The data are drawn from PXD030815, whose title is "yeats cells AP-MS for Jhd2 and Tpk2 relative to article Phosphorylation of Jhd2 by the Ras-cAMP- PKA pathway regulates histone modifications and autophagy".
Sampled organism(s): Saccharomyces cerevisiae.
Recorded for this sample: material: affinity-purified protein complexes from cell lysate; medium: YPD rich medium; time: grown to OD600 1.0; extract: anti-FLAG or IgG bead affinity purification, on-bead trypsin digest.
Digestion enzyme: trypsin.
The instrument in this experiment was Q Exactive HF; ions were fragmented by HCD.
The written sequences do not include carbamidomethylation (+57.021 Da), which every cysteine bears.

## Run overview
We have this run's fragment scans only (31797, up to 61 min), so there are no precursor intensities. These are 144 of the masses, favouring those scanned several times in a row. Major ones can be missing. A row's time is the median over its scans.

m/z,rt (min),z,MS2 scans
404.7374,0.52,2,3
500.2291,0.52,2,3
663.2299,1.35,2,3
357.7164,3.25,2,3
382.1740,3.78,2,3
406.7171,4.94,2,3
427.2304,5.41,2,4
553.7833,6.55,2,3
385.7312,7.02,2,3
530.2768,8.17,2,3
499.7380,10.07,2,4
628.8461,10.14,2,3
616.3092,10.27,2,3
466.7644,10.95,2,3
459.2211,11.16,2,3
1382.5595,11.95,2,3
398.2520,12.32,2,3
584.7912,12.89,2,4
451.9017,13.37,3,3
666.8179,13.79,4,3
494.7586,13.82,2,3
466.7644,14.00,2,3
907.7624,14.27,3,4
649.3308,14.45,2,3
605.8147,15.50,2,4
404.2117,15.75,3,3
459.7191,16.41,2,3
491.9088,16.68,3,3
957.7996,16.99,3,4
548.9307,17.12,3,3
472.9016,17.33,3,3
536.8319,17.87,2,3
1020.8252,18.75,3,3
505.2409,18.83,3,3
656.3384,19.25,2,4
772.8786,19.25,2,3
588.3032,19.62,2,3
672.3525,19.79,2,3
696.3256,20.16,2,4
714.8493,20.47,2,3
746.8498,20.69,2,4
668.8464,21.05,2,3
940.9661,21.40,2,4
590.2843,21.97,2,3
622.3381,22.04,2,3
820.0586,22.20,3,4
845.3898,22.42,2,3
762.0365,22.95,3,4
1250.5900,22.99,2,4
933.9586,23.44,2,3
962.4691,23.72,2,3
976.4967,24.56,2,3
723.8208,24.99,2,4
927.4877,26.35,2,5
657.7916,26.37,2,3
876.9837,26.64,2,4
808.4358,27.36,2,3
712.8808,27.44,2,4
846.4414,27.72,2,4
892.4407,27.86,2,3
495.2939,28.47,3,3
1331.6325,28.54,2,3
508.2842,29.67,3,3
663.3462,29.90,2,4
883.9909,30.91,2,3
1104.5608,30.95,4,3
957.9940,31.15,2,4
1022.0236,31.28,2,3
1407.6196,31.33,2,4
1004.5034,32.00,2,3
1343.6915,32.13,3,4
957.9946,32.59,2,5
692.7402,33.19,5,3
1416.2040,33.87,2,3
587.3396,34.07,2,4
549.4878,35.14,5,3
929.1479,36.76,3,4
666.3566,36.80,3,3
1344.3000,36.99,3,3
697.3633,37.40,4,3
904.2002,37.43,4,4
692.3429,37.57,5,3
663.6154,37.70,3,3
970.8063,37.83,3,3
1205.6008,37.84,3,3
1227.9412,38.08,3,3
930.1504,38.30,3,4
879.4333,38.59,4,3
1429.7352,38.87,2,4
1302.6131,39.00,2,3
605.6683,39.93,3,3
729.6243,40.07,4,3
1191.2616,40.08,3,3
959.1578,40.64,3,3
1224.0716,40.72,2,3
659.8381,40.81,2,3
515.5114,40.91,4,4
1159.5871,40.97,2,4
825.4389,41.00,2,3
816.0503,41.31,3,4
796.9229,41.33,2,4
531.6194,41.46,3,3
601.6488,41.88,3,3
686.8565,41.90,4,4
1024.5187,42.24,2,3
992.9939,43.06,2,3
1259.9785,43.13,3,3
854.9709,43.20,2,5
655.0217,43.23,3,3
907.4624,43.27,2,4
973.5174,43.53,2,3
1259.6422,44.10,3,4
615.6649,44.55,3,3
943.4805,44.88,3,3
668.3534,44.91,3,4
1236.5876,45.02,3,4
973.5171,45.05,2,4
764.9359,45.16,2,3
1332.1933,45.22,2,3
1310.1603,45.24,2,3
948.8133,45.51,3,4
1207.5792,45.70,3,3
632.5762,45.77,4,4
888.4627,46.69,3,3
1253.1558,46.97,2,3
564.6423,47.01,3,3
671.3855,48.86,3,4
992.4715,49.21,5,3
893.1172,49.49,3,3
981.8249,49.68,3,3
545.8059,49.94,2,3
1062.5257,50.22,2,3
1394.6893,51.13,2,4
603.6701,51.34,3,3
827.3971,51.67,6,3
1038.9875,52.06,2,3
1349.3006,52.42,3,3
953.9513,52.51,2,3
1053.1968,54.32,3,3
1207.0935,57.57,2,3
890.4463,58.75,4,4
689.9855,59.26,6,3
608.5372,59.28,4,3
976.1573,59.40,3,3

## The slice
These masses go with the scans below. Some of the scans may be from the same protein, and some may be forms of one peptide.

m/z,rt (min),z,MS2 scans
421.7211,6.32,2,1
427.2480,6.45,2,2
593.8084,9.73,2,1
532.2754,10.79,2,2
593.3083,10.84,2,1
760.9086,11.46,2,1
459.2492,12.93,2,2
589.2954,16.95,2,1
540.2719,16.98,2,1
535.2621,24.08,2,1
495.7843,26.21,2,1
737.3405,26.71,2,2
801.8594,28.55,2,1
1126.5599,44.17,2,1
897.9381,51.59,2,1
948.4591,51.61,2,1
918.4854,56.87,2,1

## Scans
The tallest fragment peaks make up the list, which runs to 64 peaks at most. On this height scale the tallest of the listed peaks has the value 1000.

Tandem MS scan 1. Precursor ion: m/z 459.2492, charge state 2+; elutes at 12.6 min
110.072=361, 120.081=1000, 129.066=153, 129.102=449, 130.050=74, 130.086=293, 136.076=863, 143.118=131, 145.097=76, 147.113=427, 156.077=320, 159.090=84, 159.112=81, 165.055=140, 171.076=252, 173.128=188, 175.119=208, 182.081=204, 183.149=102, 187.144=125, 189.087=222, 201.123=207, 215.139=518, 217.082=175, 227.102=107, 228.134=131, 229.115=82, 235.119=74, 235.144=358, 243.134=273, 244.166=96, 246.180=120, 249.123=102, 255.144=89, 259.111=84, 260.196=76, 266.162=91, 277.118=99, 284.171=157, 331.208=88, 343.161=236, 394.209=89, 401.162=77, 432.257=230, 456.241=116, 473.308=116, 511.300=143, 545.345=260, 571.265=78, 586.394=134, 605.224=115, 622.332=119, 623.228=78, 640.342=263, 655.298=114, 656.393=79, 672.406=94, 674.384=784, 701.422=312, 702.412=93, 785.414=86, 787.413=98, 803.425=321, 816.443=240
First choice: TDDINLVK
Certainty: 0.99
Not ruled out: -
Labelled peaks: 147.113 = y1, 246.180 = y2, 473.308 = y4, 586.394 = y5, 701.422 = y6, 816.443 = y7, 217.082 = b2, 129.102 = y1-H2O, 130.086 = y1-NH3, 655.298 = b6-NH3, 189.087 = a2

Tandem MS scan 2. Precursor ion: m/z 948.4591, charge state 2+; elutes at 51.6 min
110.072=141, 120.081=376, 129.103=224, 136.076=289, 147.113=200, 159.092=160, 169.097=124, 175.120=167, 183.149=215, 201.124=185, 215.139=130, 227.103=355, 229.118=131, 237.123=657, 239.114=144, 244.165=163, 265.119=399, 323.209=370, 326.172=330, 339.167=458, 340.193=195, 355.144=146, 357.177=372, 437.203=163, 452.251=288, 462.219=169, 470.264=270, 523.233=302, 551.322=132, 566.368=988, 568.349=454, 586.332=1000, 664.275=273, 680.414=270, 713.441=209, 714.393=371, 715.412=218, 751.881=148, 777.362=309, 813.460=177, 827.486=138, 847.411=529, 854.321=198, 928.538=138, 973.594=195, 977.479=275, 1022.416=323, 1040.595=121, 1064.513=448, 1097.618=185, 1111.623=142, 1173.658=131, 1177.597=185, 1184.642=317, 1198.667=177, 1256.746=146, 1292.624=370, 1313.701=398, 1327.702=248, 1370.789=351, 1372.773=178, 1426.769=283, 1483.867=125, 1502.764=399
First choice: TYEPIDLSSILSDGEEK
Certainty: 0.99
Not ruled out: -
Labelled peaks: 147.113 = y1, 462.219 = y4, 664.275 = y6, 777.362 = y7, 977.479 = y9, 1064.513 = y10, 1177.597 = y11, 1292.624 = y12, 1502.764 = y14, 751.881 = y14²⁺, 265.119 = b2, 129.103 = y1-H2O, 237.123 = a2, 326.172 = internal PID, 136.076 = immonium Y

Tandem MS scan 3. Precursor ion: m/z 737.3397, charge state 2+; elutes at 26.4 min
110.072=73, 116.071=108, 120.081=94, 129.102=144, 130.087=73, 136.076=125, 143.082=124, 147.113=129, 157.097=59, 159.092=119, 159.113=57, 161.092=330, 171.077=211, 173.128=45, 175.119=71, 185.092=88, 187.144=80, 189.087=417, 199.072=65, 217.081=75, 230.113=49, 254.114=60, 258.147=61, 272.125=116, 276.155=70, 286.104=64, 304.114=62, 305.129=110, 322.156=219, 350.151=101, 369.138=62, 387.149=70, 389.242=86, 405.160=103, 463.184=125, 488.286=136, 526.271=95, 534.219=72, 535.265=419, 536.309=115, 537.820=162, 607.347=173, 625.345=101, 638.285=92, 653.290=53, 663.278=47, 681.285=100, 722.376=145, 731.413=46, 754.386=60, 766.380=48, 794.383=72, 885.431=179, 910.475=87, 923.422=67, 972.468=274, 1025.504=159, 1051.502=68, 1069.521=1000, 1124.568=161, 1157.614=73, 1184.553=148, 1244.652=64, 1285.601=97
First choice: TSTDPSYDAFLEK
Certainty: 0.99
Not ruled out: -
Labelled peaks: 147.113 = y1, 276.155 = y2, 389.242 = y3, 536.309 = y4, 607.347 = y5, 722.376 = y6, 885.431 = y7, 972.468 = y8, 1069.521 = y9, 535.265 = y9²⁺, 1184.553 = y10, 1285.601 = y11, 189.087 = b2, 405.160 = b4, 129.102 = y1-H2O, 130.087 = y1-NH3, 258.147 = y2-H2O, 1051.502 = y9-H2O, 171.077 = b2-H2O, 272.125 = b3-H2O, 387.149 = b4-H2O, 161.092 = a2, 157.097 = internal PS-CO, 185.092 = internal PS, 199.072 = internal TD-H2O, 217.081 = internal TD, 286.104 = internal STD-H2O, 304.114 = internal STD, 463.184 = internal DPSY, 534.219 = internal PSYDA, 681.285 = internal PSYDAF, 120.081 = immonium F, 136.076 = immonium Y

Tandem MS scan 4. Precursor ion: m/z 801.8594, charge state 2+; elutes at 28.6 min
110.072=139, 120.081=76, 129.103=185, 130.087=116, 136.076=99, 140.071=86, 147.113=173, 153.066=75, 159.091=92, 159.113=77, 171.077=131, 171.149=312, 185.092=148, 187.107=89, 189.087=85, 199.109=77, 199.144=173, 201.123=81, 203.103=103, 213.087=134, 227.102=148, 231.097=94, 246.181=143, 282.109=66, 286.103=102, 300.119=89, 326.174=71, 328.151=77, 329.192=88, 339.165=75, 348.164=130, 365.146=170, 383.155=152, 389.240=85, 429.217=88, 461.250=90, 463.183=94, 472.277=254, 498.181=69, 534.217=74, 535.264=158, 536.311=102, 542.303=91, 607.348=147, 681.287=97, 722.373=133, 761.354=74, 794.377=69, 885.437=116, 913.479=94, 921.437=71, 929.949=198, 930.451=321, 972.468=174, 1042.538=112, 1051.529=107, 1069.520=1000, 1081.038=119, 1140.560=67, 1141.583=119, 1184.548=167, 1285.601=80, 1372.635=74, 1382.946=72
Compared with scan 3, the neutral mass is about 129.04 Da heavier. The peaks in common include scan 3's y5, y6, y7, y8, y9, y9²⁺, y10 and y11.
First choice: ETSTDPSYDAFLEK
Certainty: 0.99
Not ruled out: -
Labelled peaks: 147.113 = y1, 389.240 = y3, 536.311 = y4, 607.348 = y5, 722.373 = y6, 885.437 = y7, 972.468 = y8, 1069.520 = y9, 535.264 = y9²⁺, 1184.548 = y10, 1285.601 = y11, 1372.635 = y12, 231.097 = b2, 129.103 = y1-H2O, 130.087 = y1-NH3, 213.087 = b2-H2O, 300.119 = b3-H2O, 203.103 = a2, 463.183 = internal DPSY, 534.217 = internal PSYDA, 681.287 = internal PSYDAF, 120.081 = immonium F, 136.076 = immonium Y

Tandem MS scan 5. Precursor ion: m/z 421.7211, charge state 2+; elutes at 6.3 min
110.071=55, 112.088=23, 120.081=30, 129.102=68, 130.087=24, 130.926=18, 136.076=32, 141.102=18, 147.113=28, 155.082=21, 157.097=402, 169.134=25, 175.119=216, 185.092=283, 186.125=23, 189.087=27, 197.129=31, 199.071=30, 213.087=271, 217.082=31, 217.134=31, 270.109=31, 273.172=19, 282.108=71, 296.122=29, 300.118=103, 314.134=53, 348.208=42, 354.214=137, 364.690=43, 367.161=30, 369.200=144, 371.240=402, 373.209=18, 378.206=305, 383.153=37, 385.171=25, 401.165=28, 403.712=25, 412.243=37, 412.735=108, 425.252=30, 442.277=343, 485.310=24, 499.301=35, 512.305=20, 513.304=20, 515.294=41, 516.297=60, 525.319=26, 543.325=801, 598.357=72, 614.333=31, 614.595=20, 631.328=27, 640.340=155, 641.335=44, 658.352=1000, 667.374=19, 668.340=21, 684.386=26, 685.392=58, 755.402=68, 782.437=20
First choice: SPDTAPVR
Certainty: 0.99
Not ruled out: -
Labelled peaks: 175.119 = y1, 371.240 = y3, 442.277 = y4, 543.325 = y5, 658.352 = y6, 755.402 = y7, 378.206 = y7²⁺, 185.092 = b2, 300.118 = b3, 401.165 = b4, 354.214 = y3-NH3, 425.252 = y4-NH3, 525.319 = y5-H2O, 640.340 = y6-H2O, 369.200 = y7-H2O²⁺, 282.108 = b3-H2O, 383.153 = b4-H2O, 157.097 = a2, 169.134 = internal PV-CO, 189.087 = internal DT-CO, 197.129 = internal PV, 199.071 = internal DT-H2O, 213.087 = internal PD, 217.082 = internal DT, 296.122 = internal PDT-H2O, 314.134 = internal PDT, 385.171 = internal PDTA, 112.088 = immonium R-NH3

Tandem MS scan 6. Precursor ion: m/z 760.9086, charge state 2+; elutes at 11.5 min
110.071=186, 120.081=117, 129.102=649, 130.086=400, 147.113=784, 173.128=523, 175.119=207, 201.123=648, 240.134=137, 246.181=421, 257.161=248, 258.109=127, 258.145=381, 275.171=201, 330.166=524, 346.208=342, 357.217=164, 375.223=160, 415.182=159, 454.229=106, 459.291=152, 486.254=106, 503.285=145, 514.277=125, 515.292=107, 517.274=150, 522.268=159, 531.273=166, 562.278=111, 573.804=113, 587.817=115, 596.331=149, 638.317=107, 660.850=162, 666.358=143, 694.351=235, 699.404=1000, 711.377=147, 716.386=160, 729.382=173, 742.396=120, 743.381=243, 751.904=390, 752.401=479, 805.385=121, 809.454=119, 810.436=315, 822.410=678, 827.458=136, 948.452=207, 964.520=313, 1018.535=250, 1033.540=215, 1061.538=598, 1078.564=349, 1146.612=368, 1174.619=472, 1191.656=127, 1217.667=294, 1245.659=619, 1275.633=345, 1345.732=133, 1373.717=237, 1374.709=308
First choice: SLEINHQPVQEVK
Certainty: 0.99
Not ruled out: -
Labelled peaks: 147.113 = y1, 246.181 = y2, 375.223 = y3, 503.285 = y4, 699.404 = y6, 827.458 = y7, 964.520 = y8, 1078.564 = y9, 1191.656 = y10, 596.331 = y10²⁺, 660.850 = y11²⁺, 201.123 = b2, 330.166 = b3, 694.351 = b6, 822.410 = b7, 1018.535 = b9, 573.804 = b10²⁺, 1275.633 = b11, 638.317 = b11²⁺, 1374.709 = b12, 129.102 = y1-H2O, 130.086 = y1-NH3, 357.217 = y3-H2O, 486.254 = y4-NH3, 809.454 = y7-H2O, 810.436 = y7-NH3, 1061.538 = y9-NH3, 531.273 = y9-NH3²⁺, 1174.619 = y10-NH3, 587.817 = y10-NH3²⁺, 805.385 = b7-NH3, 173.128 = a2, 666.358 = a6, 751.904 = prec-H2O²⁺, 752.401 = prec-NH3²⁺, 258.109 = internal QE, 454.229 = internal PVQE, 110.071 = immonium H

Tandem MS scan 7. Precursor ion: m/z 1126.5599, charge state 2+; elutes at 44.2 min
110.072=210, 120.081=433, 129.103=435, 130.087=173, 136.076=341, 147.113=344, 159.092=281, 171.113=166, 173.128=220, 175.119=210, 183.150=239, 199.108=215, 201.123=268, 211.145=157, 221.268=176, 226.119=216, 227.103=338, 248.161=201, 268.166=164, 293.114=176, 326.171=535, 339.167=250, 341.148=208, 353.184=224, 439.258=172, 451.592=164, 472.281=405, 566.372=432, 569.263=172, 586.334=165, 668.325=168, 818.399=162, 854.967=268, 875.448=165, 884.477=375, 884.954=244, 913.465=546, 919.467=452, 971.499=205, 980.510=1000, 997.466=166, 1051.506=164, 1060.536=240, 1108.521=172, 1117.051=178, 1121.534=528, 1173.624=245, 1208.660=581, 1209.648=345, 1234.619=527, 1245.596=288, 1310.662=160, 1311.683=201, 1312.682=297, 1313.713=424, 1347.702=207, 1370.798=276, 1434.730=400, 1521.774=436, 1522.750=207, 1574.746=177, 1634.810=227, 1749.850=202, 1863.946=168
First choice: YEPIDLSSILSDGEEKEVTK
Certainty: 0.99
Not ruled out: -
Labelled peaks: 147.113 = y1, 248.161 = y2, 919.467 = y8, 1121.534 = y10, 1234.619 = y11, 1347.702 = y12, 1434.730 = y13, 1521.774 = y14, 875.448 = y16²⁺, 980.510 = y18²⁺, 293.114 = b2, 818.399 = b7, 129.103 = y1-H2O, 130.087 = y1-NH3, 971.499 = y18-H2O²⁺, 326.171 = internal PID, 439.258 = internal PIDL, 136.076 = immonium Y

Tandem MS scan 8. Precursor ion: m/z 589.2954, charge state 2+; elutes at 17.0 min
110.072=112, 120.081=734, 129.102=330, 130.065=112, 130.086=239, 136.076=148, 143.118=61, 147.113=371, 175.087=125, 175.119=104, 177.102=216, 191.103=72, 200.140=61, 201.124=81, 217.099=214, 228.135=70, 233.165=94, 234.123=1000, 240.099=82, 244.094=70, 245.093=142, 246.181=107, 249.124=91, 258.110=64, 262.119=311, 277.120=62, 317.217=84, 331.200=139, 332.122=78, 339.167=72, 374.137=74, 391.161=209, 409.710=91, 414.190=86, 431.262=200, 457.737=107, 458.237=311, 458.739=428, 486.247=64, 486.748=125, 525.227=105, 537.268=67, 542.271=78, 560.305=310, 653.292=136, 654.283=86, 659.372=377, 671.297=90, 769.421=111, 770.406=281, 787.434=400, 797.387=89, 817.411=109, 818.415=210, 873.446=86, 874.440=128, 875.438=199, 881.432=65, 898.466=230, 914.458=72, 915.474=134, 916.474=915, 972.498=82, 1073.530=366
First choice: NFEQVENAVK
Certainty: 0.99
Not ruled out: -
Labelled peaks: 147.113 = y1, 246.181 = y2, 317.217 = y3, 431.262 = y4, 560.305 = y5, 659.372 = y6, 787.434 = y7, 916.474 = y8, 458.739 = y8²⁺, 262.119 = b2, 391.161 = b3, 129.102 = y1-H2O, 130.086 = y1-NH3, 769.421 = y7-H2O, 770.406 = y7-NH3, 898.466 = y8-H2O, 245.093 = b2-NH3, 374.137 = b3-NH3, 234.123 = a2, 200.140 = internal QV-CO, 228.135 = internal QV, 240.099 = internal EQ-H2O, 244.094 = internal EN, 249.124 = internal FE-CO, 258.110 = internal EQ, 277.120 = internal FE, 120.081 = immonium F

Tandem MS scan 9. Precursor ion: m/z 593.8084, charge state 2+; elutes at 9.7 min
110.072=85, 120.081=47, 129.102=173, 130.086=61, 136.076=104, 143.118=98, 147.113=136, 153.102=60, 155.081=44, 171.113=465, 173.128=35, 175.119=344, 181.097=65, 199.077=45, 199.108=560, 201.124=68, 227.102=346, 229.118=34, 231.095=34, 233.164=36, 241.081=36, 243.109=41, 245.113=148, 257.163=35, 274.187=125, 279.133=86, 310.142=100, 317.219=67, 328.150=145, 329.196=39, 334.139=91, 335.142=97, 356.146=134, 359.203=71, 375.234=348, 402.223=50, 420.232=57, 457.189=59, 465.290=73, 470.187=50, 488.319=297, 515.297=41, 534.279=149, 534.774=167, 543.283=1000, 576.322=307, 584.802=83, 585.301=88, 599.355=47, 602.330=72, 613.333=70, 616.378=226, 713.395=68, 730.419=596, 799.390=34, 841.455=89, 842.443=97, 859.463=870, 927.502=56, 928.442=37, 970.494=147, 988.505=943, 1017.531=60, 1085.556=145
First choice: TPEENQLTVR
Certainty: 0.99
Not ruled out: -
Labelled peaks: 175.119 = y1, 274.187 = y2, 375.234 = y3, 488.319 = y4, 616.378 = y5, 730.419 = y6, 859.463 = y7, 988.505 = y8, 1085.556 = y9, 543.283 = y9²⁺, 199.108 = b2, 328.150 = b3, 457.189 = b4, 257.163 = y2-NH3, 599.355 = y5-NH3, 713.395 = y6-NH3, 841.455 = y7-H2O, 842.443 = y7-NH3, 970.494 = y8-H2O, 534.279 = y9-H2O²⁺, 534.774 = y9-NH3²⁺, 181.097 = b2-H2O, 310.142 = b3-H2O, 171.113 = a2, 584.802 = prec-H2O²⁺, 173.128 = internal TV-CO, 201.124 = internal TV, 227.102 = internal PE, 243.109 = internal NQ, 356.146 = internal PEE, 470.187 = internal PEEN, 585.301 = prec-H2O²⁺+i

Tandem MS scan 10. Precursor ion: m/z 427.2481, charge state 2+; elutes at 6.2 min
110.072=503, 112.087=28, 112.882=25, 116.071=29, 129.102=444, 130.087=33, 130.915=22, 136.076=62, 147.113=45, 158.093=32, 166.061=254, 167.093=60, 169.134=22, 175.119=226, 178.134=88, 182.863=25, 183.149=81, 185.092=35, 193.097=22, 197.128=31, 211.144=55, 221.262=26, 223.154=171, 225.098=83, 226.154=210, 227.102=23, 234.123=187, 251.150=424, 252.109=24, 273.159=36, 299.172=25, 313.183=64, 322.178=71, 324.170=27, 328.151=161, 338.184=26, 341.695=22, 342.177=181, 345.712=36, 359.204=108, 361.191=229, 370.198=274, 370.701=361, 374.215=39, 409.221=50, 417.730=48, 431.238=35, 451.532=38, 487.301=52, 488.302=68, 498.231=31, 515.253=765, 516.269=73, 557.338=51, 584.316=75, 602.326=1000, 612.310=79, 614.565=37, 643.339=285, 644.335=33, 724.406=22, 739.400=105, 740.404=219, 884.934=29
First choice: LGGNHKAR at M+1
Certainty: 0.45
Not ruled out: IHSAGQLK (0.10)
The fragments do not clearly separate these candidates.
Labelled peaks, assuming the first: 175.119 = y1, 313.183 = y5²⁺, 341.695 = y6²⁺, 739.400 = y7, 370.198 = y7²⁺, 342.177 = b4, 158.093 = y1-NH3, 324.170 = b4-H2O, 110.072 = immonium H, 112.087 = immonium R-NH3, 370.701 = y7²⁺+i, 740.404 = y7+i

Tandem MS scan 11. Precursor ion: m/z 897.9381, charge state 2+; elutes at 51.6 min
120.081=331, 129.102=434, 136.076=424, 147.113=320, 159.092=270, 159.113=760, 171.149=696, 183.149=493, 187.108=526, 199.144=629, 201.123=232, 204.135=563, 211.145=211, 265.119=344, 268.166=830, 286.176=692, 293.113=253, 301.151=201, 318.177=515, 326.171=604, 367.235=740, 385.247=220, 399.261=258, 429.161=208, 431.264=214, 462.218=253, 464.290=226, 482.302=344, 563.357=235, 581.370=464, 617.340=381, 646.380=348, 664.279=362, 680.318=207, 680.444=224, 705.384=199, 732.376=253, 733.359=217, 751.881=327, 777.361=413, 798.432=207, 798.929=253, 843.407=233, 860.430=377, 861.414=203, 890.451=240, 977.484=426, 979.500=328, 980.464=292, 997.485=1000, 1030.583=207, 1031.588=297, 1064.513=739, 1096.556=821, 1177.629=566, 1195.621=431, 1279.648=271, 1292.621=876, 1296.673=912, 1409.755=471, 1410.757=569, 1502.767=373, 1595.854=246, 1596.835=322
Compared with scan 2, the neutral mass is about 101.04 Da lighter. Recurring here: that scan's y4, y6, y7, y9, y10, y12, y14 and y14²⁺.
First choice: YEPIDLSSILSDGEEK
Certainty: 0.99
Not ruled out: -
Labelled peaks: 147.113 = y1, 462.218 = y4, 664.279 = y6, 777.361 = y7, 890.451 = y8, 977.484 = y9, 1064.513 = y10, 1292.621 = y12, 1502.767 = y14, 751.881 = y14²⁺, 293.113 = b2, 129.102 = y1-H2O, 265.119 = a2, 326.171 = internal PID, 136.076 = immonium Y

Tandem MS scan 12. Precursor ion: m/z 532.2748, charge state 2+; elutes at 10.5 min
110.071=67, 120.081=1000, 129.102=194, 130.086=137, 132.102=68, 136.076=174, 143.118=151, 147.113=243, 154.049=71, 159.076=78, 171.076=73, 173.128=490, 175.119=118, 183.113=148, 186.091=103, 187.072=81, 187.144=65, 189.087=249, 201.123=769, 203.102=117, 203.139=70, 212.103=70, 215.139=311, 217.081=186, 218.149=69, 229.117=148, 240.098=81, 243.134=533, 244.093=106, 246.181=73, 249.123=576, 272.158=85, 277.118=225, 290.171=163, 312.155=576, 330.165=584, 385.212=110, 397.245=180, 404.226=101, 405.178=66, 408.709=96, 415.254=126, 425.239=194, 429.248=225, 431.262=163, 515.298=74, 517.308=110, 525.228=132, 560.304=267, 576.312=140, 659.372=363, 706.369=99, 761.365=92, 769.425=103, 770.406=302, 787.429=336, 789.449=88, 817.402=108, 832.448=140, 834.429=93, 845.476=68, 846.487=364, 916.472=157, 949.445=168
Relative to scan 8, the neutral mass is about 114.04 Da lighter. Recurring here: that scan's y1, y2, y4, y5, y6, y7 and y8. Moved by the same mass: that scan's b3 to 277.118 (b2 here).
First choice: FEQVENAVK
Certainty: 0.99
Not ruled out: -
Labelled peaks: 147.113 = y1, 246.181 = y2, 431.262 = y4, 560.304 = y5, 659.372 = y6, 787.429 = y7, 916.472 = y8, 277.118 = b2, 405.178 = b3, 129.102 = y1-H2O, 130.086 = y1-NH3, 769.425 = y7-H2O, 770.406 = y7-NH3, 385.212 = y7-H2O²⁺, 249.123 = a2, 120.081 = immonium F

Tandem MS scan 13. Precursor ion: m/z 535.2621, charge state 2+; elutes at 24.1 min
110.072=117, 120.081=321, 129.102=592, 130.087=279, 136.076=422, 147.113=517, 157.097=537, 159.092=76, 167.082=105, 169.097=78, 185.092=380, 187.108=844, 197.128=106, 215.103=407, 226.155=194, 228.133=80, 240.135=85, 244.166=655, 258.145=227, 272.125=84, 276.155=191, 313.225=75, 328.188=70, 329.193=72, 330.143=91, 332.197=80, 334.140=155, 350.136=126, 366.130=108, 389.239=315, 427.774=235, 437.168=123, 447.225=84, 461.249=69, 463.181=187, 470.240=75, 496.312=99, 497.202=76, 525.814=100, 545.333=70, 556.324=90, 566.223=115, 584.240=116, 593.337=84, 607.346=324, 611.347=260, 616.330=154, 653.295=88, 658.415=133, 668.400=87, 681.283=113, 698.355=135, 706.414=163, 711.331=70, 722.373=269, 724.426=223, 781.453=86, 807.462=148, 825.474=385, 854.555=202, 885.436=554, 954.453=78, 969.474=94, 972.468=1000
Relative to scan 3, the neutral mass is about 404.16 Da lighter. The peaks in common include that scan's y1, y2, y3, y5, y6, y7 and y8.
First choice: PSYDAFLEK
Certainty: 0.99
Not ruled out: -
Labelled peaks: 147.113 = y1, 276.155 = y2, 389.239 = y3, 607.346 = y5, 722.373 = y6, 885.436 = y7, 972.468 = y8, 185.092 = b2, 463.181 = b4, 681.283 = b6, 129.102 = y1-H2O, 130.087 = y1-NH3, 258.145 = y2-H2O, 954.453 = y8-H2O, 167.082 = b2-H2O, 330.143 = b3-H2O, 157.097 = a2, 653.295 = a6, 332.197 = internal AFL, 334.140 = internal DAF, 350.136 = internal YDA, 366.130 = internal SYD, 437.168 = internal SYDA, 447.225 = internal DAFL, 497.202 = internal YDAF, 120.081 = immonium F, 136.076 = immonium Y

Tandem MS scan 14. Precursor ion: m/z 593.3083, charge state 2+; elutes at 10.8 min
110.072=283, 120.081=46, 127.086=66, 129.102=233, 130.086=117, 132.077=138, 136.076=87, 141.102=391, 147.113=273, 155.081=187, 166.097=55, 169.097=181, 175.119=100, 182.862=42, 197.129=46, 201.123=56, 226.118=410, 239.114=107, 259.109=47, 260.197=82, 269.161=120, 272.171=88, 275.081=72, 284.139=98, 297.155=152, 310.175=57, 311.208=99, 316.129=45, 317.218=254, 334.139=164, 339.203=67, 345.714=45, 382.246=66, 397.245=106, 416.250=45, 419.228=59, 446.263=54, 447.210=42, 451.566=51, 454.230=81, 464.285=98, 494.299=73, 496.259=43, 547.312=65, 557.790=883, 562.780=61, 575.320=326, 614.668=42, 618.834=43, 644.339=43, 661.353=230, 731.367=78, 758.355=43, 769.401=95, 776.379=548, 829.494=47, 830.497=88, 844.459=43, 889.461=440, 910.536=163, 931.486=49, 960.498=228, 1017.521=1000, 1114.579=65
First choice: APGAIDNTEGLK
Certainty: 0.99
Not ruled out: -
Labelled peaks: 147.113 = y1, 260.197 = y2, 317.218 = y3, 446.263 = y4, 547.312 = y5, 661.353 = y6, 776.379 = y7, 889.461 = y8, 960.498 = y9, 1017.521 = y10, 1114.579 = y11, 557.790 = y11²⁺, 169.097 = b2, 226.118 = b3, 297.155 = b4, 129.102 = y1-H2O, 130.086 = y1-NH3, 141.102 = a2, 269.161 = a4, 127.086 = internal PG-CO, 155.081 = internal PG, 339.203 = internal PGAI, 454.230 = internal PGAID

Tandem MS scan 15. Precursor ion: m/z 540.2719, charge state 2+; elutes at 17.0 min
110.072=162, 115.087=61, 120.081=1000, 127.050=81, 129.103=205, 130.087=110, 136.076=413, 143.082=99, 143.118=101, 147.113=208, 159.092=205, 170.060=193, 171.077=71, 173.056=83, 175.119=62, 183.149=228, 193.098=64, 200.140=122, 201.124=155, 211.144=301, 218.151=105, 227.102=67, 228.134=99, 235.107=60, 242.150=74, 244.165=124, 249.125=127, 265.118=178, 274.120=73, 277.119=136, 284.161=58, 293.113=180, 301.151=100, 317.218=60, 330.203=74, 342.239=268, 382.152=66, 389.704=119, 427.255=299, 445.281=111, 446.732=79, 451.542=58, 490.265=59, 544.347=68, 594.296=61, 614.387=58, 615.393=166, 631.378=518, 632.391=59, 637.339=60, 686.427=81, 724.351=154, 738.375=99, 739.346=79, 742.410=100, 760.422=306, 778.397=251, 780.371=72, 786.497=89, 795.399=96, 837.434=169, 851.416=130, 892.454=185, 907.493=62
First choice: GDFESVNLAK
Certainty: 0.99
Not ruled out: -
Labelled peaks: 147.113 = y1, 218.151 = y2, 445.281 = y4, 544.347 = y5, 631.378 = y6, 760.422 = y7, 907.493 = y8, 173.056 = b2, 129.103 = y1-H2O, 130.087 = y1-NH3, 200.140 = y2-H2O, 201.124 = y2-NH3, 742.410 = y7-H2O, 301.151 = internal SVN, 120.081 = immonium F

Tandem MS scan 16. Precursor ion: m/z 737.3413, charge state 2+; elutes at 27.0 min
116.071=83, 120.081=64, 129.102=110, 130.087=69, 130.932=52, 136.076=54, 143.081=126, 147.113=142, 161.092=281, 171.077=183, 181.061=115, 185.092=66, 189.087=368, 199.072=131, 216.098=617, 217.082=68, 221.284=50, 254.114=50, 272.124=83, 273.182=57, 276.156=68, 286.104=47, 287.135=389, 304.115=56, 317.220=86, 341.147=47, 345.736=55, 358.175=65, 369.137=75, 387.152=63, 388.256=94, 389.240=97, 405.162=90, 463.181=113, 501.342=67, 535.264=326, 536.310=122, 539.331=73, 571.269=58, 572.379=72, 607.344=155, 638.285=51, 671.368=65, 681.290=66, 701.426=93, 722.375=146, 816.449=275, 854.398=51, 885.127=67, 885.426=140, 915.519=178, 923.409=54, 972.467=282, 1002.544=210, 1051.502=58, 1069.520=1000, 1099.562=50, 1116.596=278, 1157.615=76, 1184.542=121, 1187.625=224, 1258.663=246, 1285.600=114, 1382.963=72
The same precursor as scan 3. Shared peaks include scan 3's y4, y5, y6, y8, y9, y9²⁺, y10 and y11.
First choice: TSTDPSYDAFLEK
Certainty: 0.99
Not ruled out: -
Labelled peaks: 147.113 = y1, 276.156 = y2, 389.240 = y3, 536.310 = y4, 607.344 = y5, 722.375 = y6, 972.467 = y8, 1069.520 = y9, 535.264 = y9²⁺, 1184.542 = y10, 1285.600 = y11, 189.087 = b2, 405.162 = b4, 129.102 = y1-H2O, 130.087 = y1-NH3, 1051.502 = y9-H2O, 171.077 = b2-H2O, 272.124 = b3-H2O, 387.152 = b4-H2O, 161.092 = a2, 185.092 = internal PS, 199.072 = internal TD-H2O, 217.082 = internal TD, 286.104 = internal STD-H2O, 304.115 = internal STD, 463.181 = internal DPSY, 681.290 = internal PSYDAF, 120.081 = immonium F, 136.076 = immonium Y

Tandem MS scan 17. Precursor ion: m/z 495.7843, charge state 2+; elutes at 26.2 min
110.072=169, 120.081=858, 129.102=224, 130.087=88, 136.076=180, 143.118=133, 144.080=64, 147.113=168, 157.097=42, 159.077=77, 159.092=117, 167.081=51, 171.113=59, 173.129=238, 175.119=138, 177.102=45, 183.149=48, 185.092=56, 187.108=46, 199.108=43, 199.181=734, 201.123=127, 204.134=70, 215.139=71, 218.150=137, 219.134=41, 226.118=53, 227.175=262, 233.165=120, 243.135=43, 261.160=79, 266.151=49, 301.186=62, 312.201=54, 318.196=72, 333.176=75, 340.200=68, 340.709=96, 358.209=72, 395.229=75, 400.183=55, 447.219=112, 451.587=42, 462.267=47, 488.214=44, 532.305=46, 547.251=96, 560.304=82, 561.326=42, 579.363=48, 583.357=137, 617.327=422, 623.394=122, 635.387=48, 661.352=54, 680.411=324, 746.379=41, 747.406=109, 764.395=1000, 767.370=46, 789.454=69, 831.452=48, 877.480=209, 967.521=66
First choice: ILFGLNDAK
Certainty: 0.99
Not ruled out: -
Labelled peaks: 147.113 = y1, 218.150 = y2, 333.176 = y3, 447.219 = y4, 560.304 = y5, 617.327 = y6, 764.395 = y7, 877.480 = y8, 227.175 = b2, 129.102 = y1-H2O, 130.087 = y1-NH3, 201.123 = y2-NH3, 746.379 = y7-H2O, 199.181 = a2, 143.118 = internal GL-CO, 171.113 = internal GL, 233.165 = internal LF-CO, 261.160 = internal LF, 400.183 = internal GLND, 120.081 = immonium F

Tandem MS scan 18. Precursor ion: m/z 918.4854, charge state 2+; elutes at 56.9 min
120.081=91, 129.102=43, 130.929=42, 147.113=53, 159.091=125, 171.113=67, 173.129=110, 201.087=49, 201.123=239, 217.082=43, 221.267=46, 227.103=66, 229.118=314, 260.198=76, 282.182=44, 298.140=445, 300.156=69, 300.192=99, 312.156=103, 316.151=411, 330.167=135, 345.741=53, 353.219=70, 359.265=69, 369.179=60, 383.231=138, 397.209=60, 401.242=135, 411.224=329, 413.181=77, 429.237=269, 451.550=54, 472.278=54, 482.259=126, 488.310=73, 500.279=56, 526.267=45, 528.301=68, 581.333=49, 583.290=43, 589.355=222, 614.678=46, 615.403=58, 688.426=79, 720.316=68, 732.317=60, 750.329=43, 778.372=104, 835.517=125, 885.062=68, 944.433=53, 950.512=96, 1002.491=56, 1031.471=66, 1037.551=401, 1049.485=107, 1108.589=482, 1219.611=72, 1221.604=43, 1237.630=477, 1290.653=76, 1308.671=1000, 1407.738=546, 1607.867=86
First choice: VESIVAEASDFVTEVLK
Certainty: 0.99
Not ruled out: -
Labelled peaks: 147.113 = y1, 260.198 = y2, 359.265 = y3, 488.310 = y4, 589.355 = y5, 688.426 = y6, 950.512 = y8, 1037.551 = y9, 1108.589 = y10, 1237.630 = y11, 1308.671 = y12, 1407.738 = y13, 1607.867 = y15, 229.118 = b2, 316.151 = b3, 429.237 = b4, 528.301 = b5, 129.102 = y1-H2O, 1219.611 = y11-H2O, 1290.653 = y12-H2O, 298.140 = b3-H2O, 411.224 = b4-H2O, 581.333 = b6-H2O, 201.123 = a2, 401.242 = a4, 171.113 = internal VA, 201.087 = internal AE, 217.082 = internal ES, 282.182 = internal SIV-H2O, 300.156 = internal VAE, 300.192 = internal SIV, 312.156 = internal ESI-H2O, 330.167 = internal ESI, 120.081 = immonium F

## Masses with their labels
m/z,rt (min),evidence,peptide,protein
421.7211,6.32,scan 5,SPDTAPVR,COF1
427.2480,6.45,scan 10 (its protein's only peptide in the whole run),LGGNHKAR at M+1 (only a guess),"GLO3, if the peptide is right (rests on one peptide)"
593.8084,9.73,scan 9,TPEENQLTVR,SCP160
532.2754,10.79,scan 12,FEQVENAVK,SPS19
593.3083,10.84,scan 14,APGAIDNTEGLK,SPS19
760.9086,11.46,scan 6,SLEINHQPVQEVK,FUN12
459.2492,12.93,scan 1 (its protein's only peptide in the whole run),TDDINLVK,MSS51 (rests on one peptide)
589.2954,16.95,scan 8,NFEQVENAVK,SPS19
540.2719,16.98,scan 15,GDFESVNLAK,SCP160
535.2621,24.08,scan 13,PSYDAFLEK,COF1
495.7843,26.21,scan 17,ILFGLNDAK,COF1
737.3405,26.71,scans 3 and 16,TSTDPSYDAFLEK,COF1
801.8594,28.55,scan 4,ETSTDPSYDAFLEK,COF1
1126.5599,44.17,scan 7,YEPIDLSSILSDGEEKEVTK,SCP160
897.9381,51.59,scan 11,YEPIDLSSILSDGEEK,SCP160
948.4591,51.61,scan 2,TYEPIDLSSILSDGEEK,SCP160
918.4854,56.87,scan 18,VESIVAEASDFVTEVLK,SCP160

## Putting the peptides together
- Scans 2, 7, 9, 11, 15 and 18: 6 peptides of Protein SCP160 (SCP160, P06105). These scans cover residues 237-246, 602-611, 851-867 and 1101-1121 of its 1222 residues.
- Scans 3, 4, 5, 13, 16 and 17: 5 peptides of Cofilin (COF1, Q03048). These scans cover residues 28-36, 43-56 and 89-96 of its 143 residues.
- Scans 8, 12 and 14: 3 peptides of Peroxisomal 2,4-dienoyl-CoA reductase SPS19 [(3E)-enoyl-CoA-producing] (SPS19, P32573). These scans cover residues 88-97 and 205-216 of its 292 residues.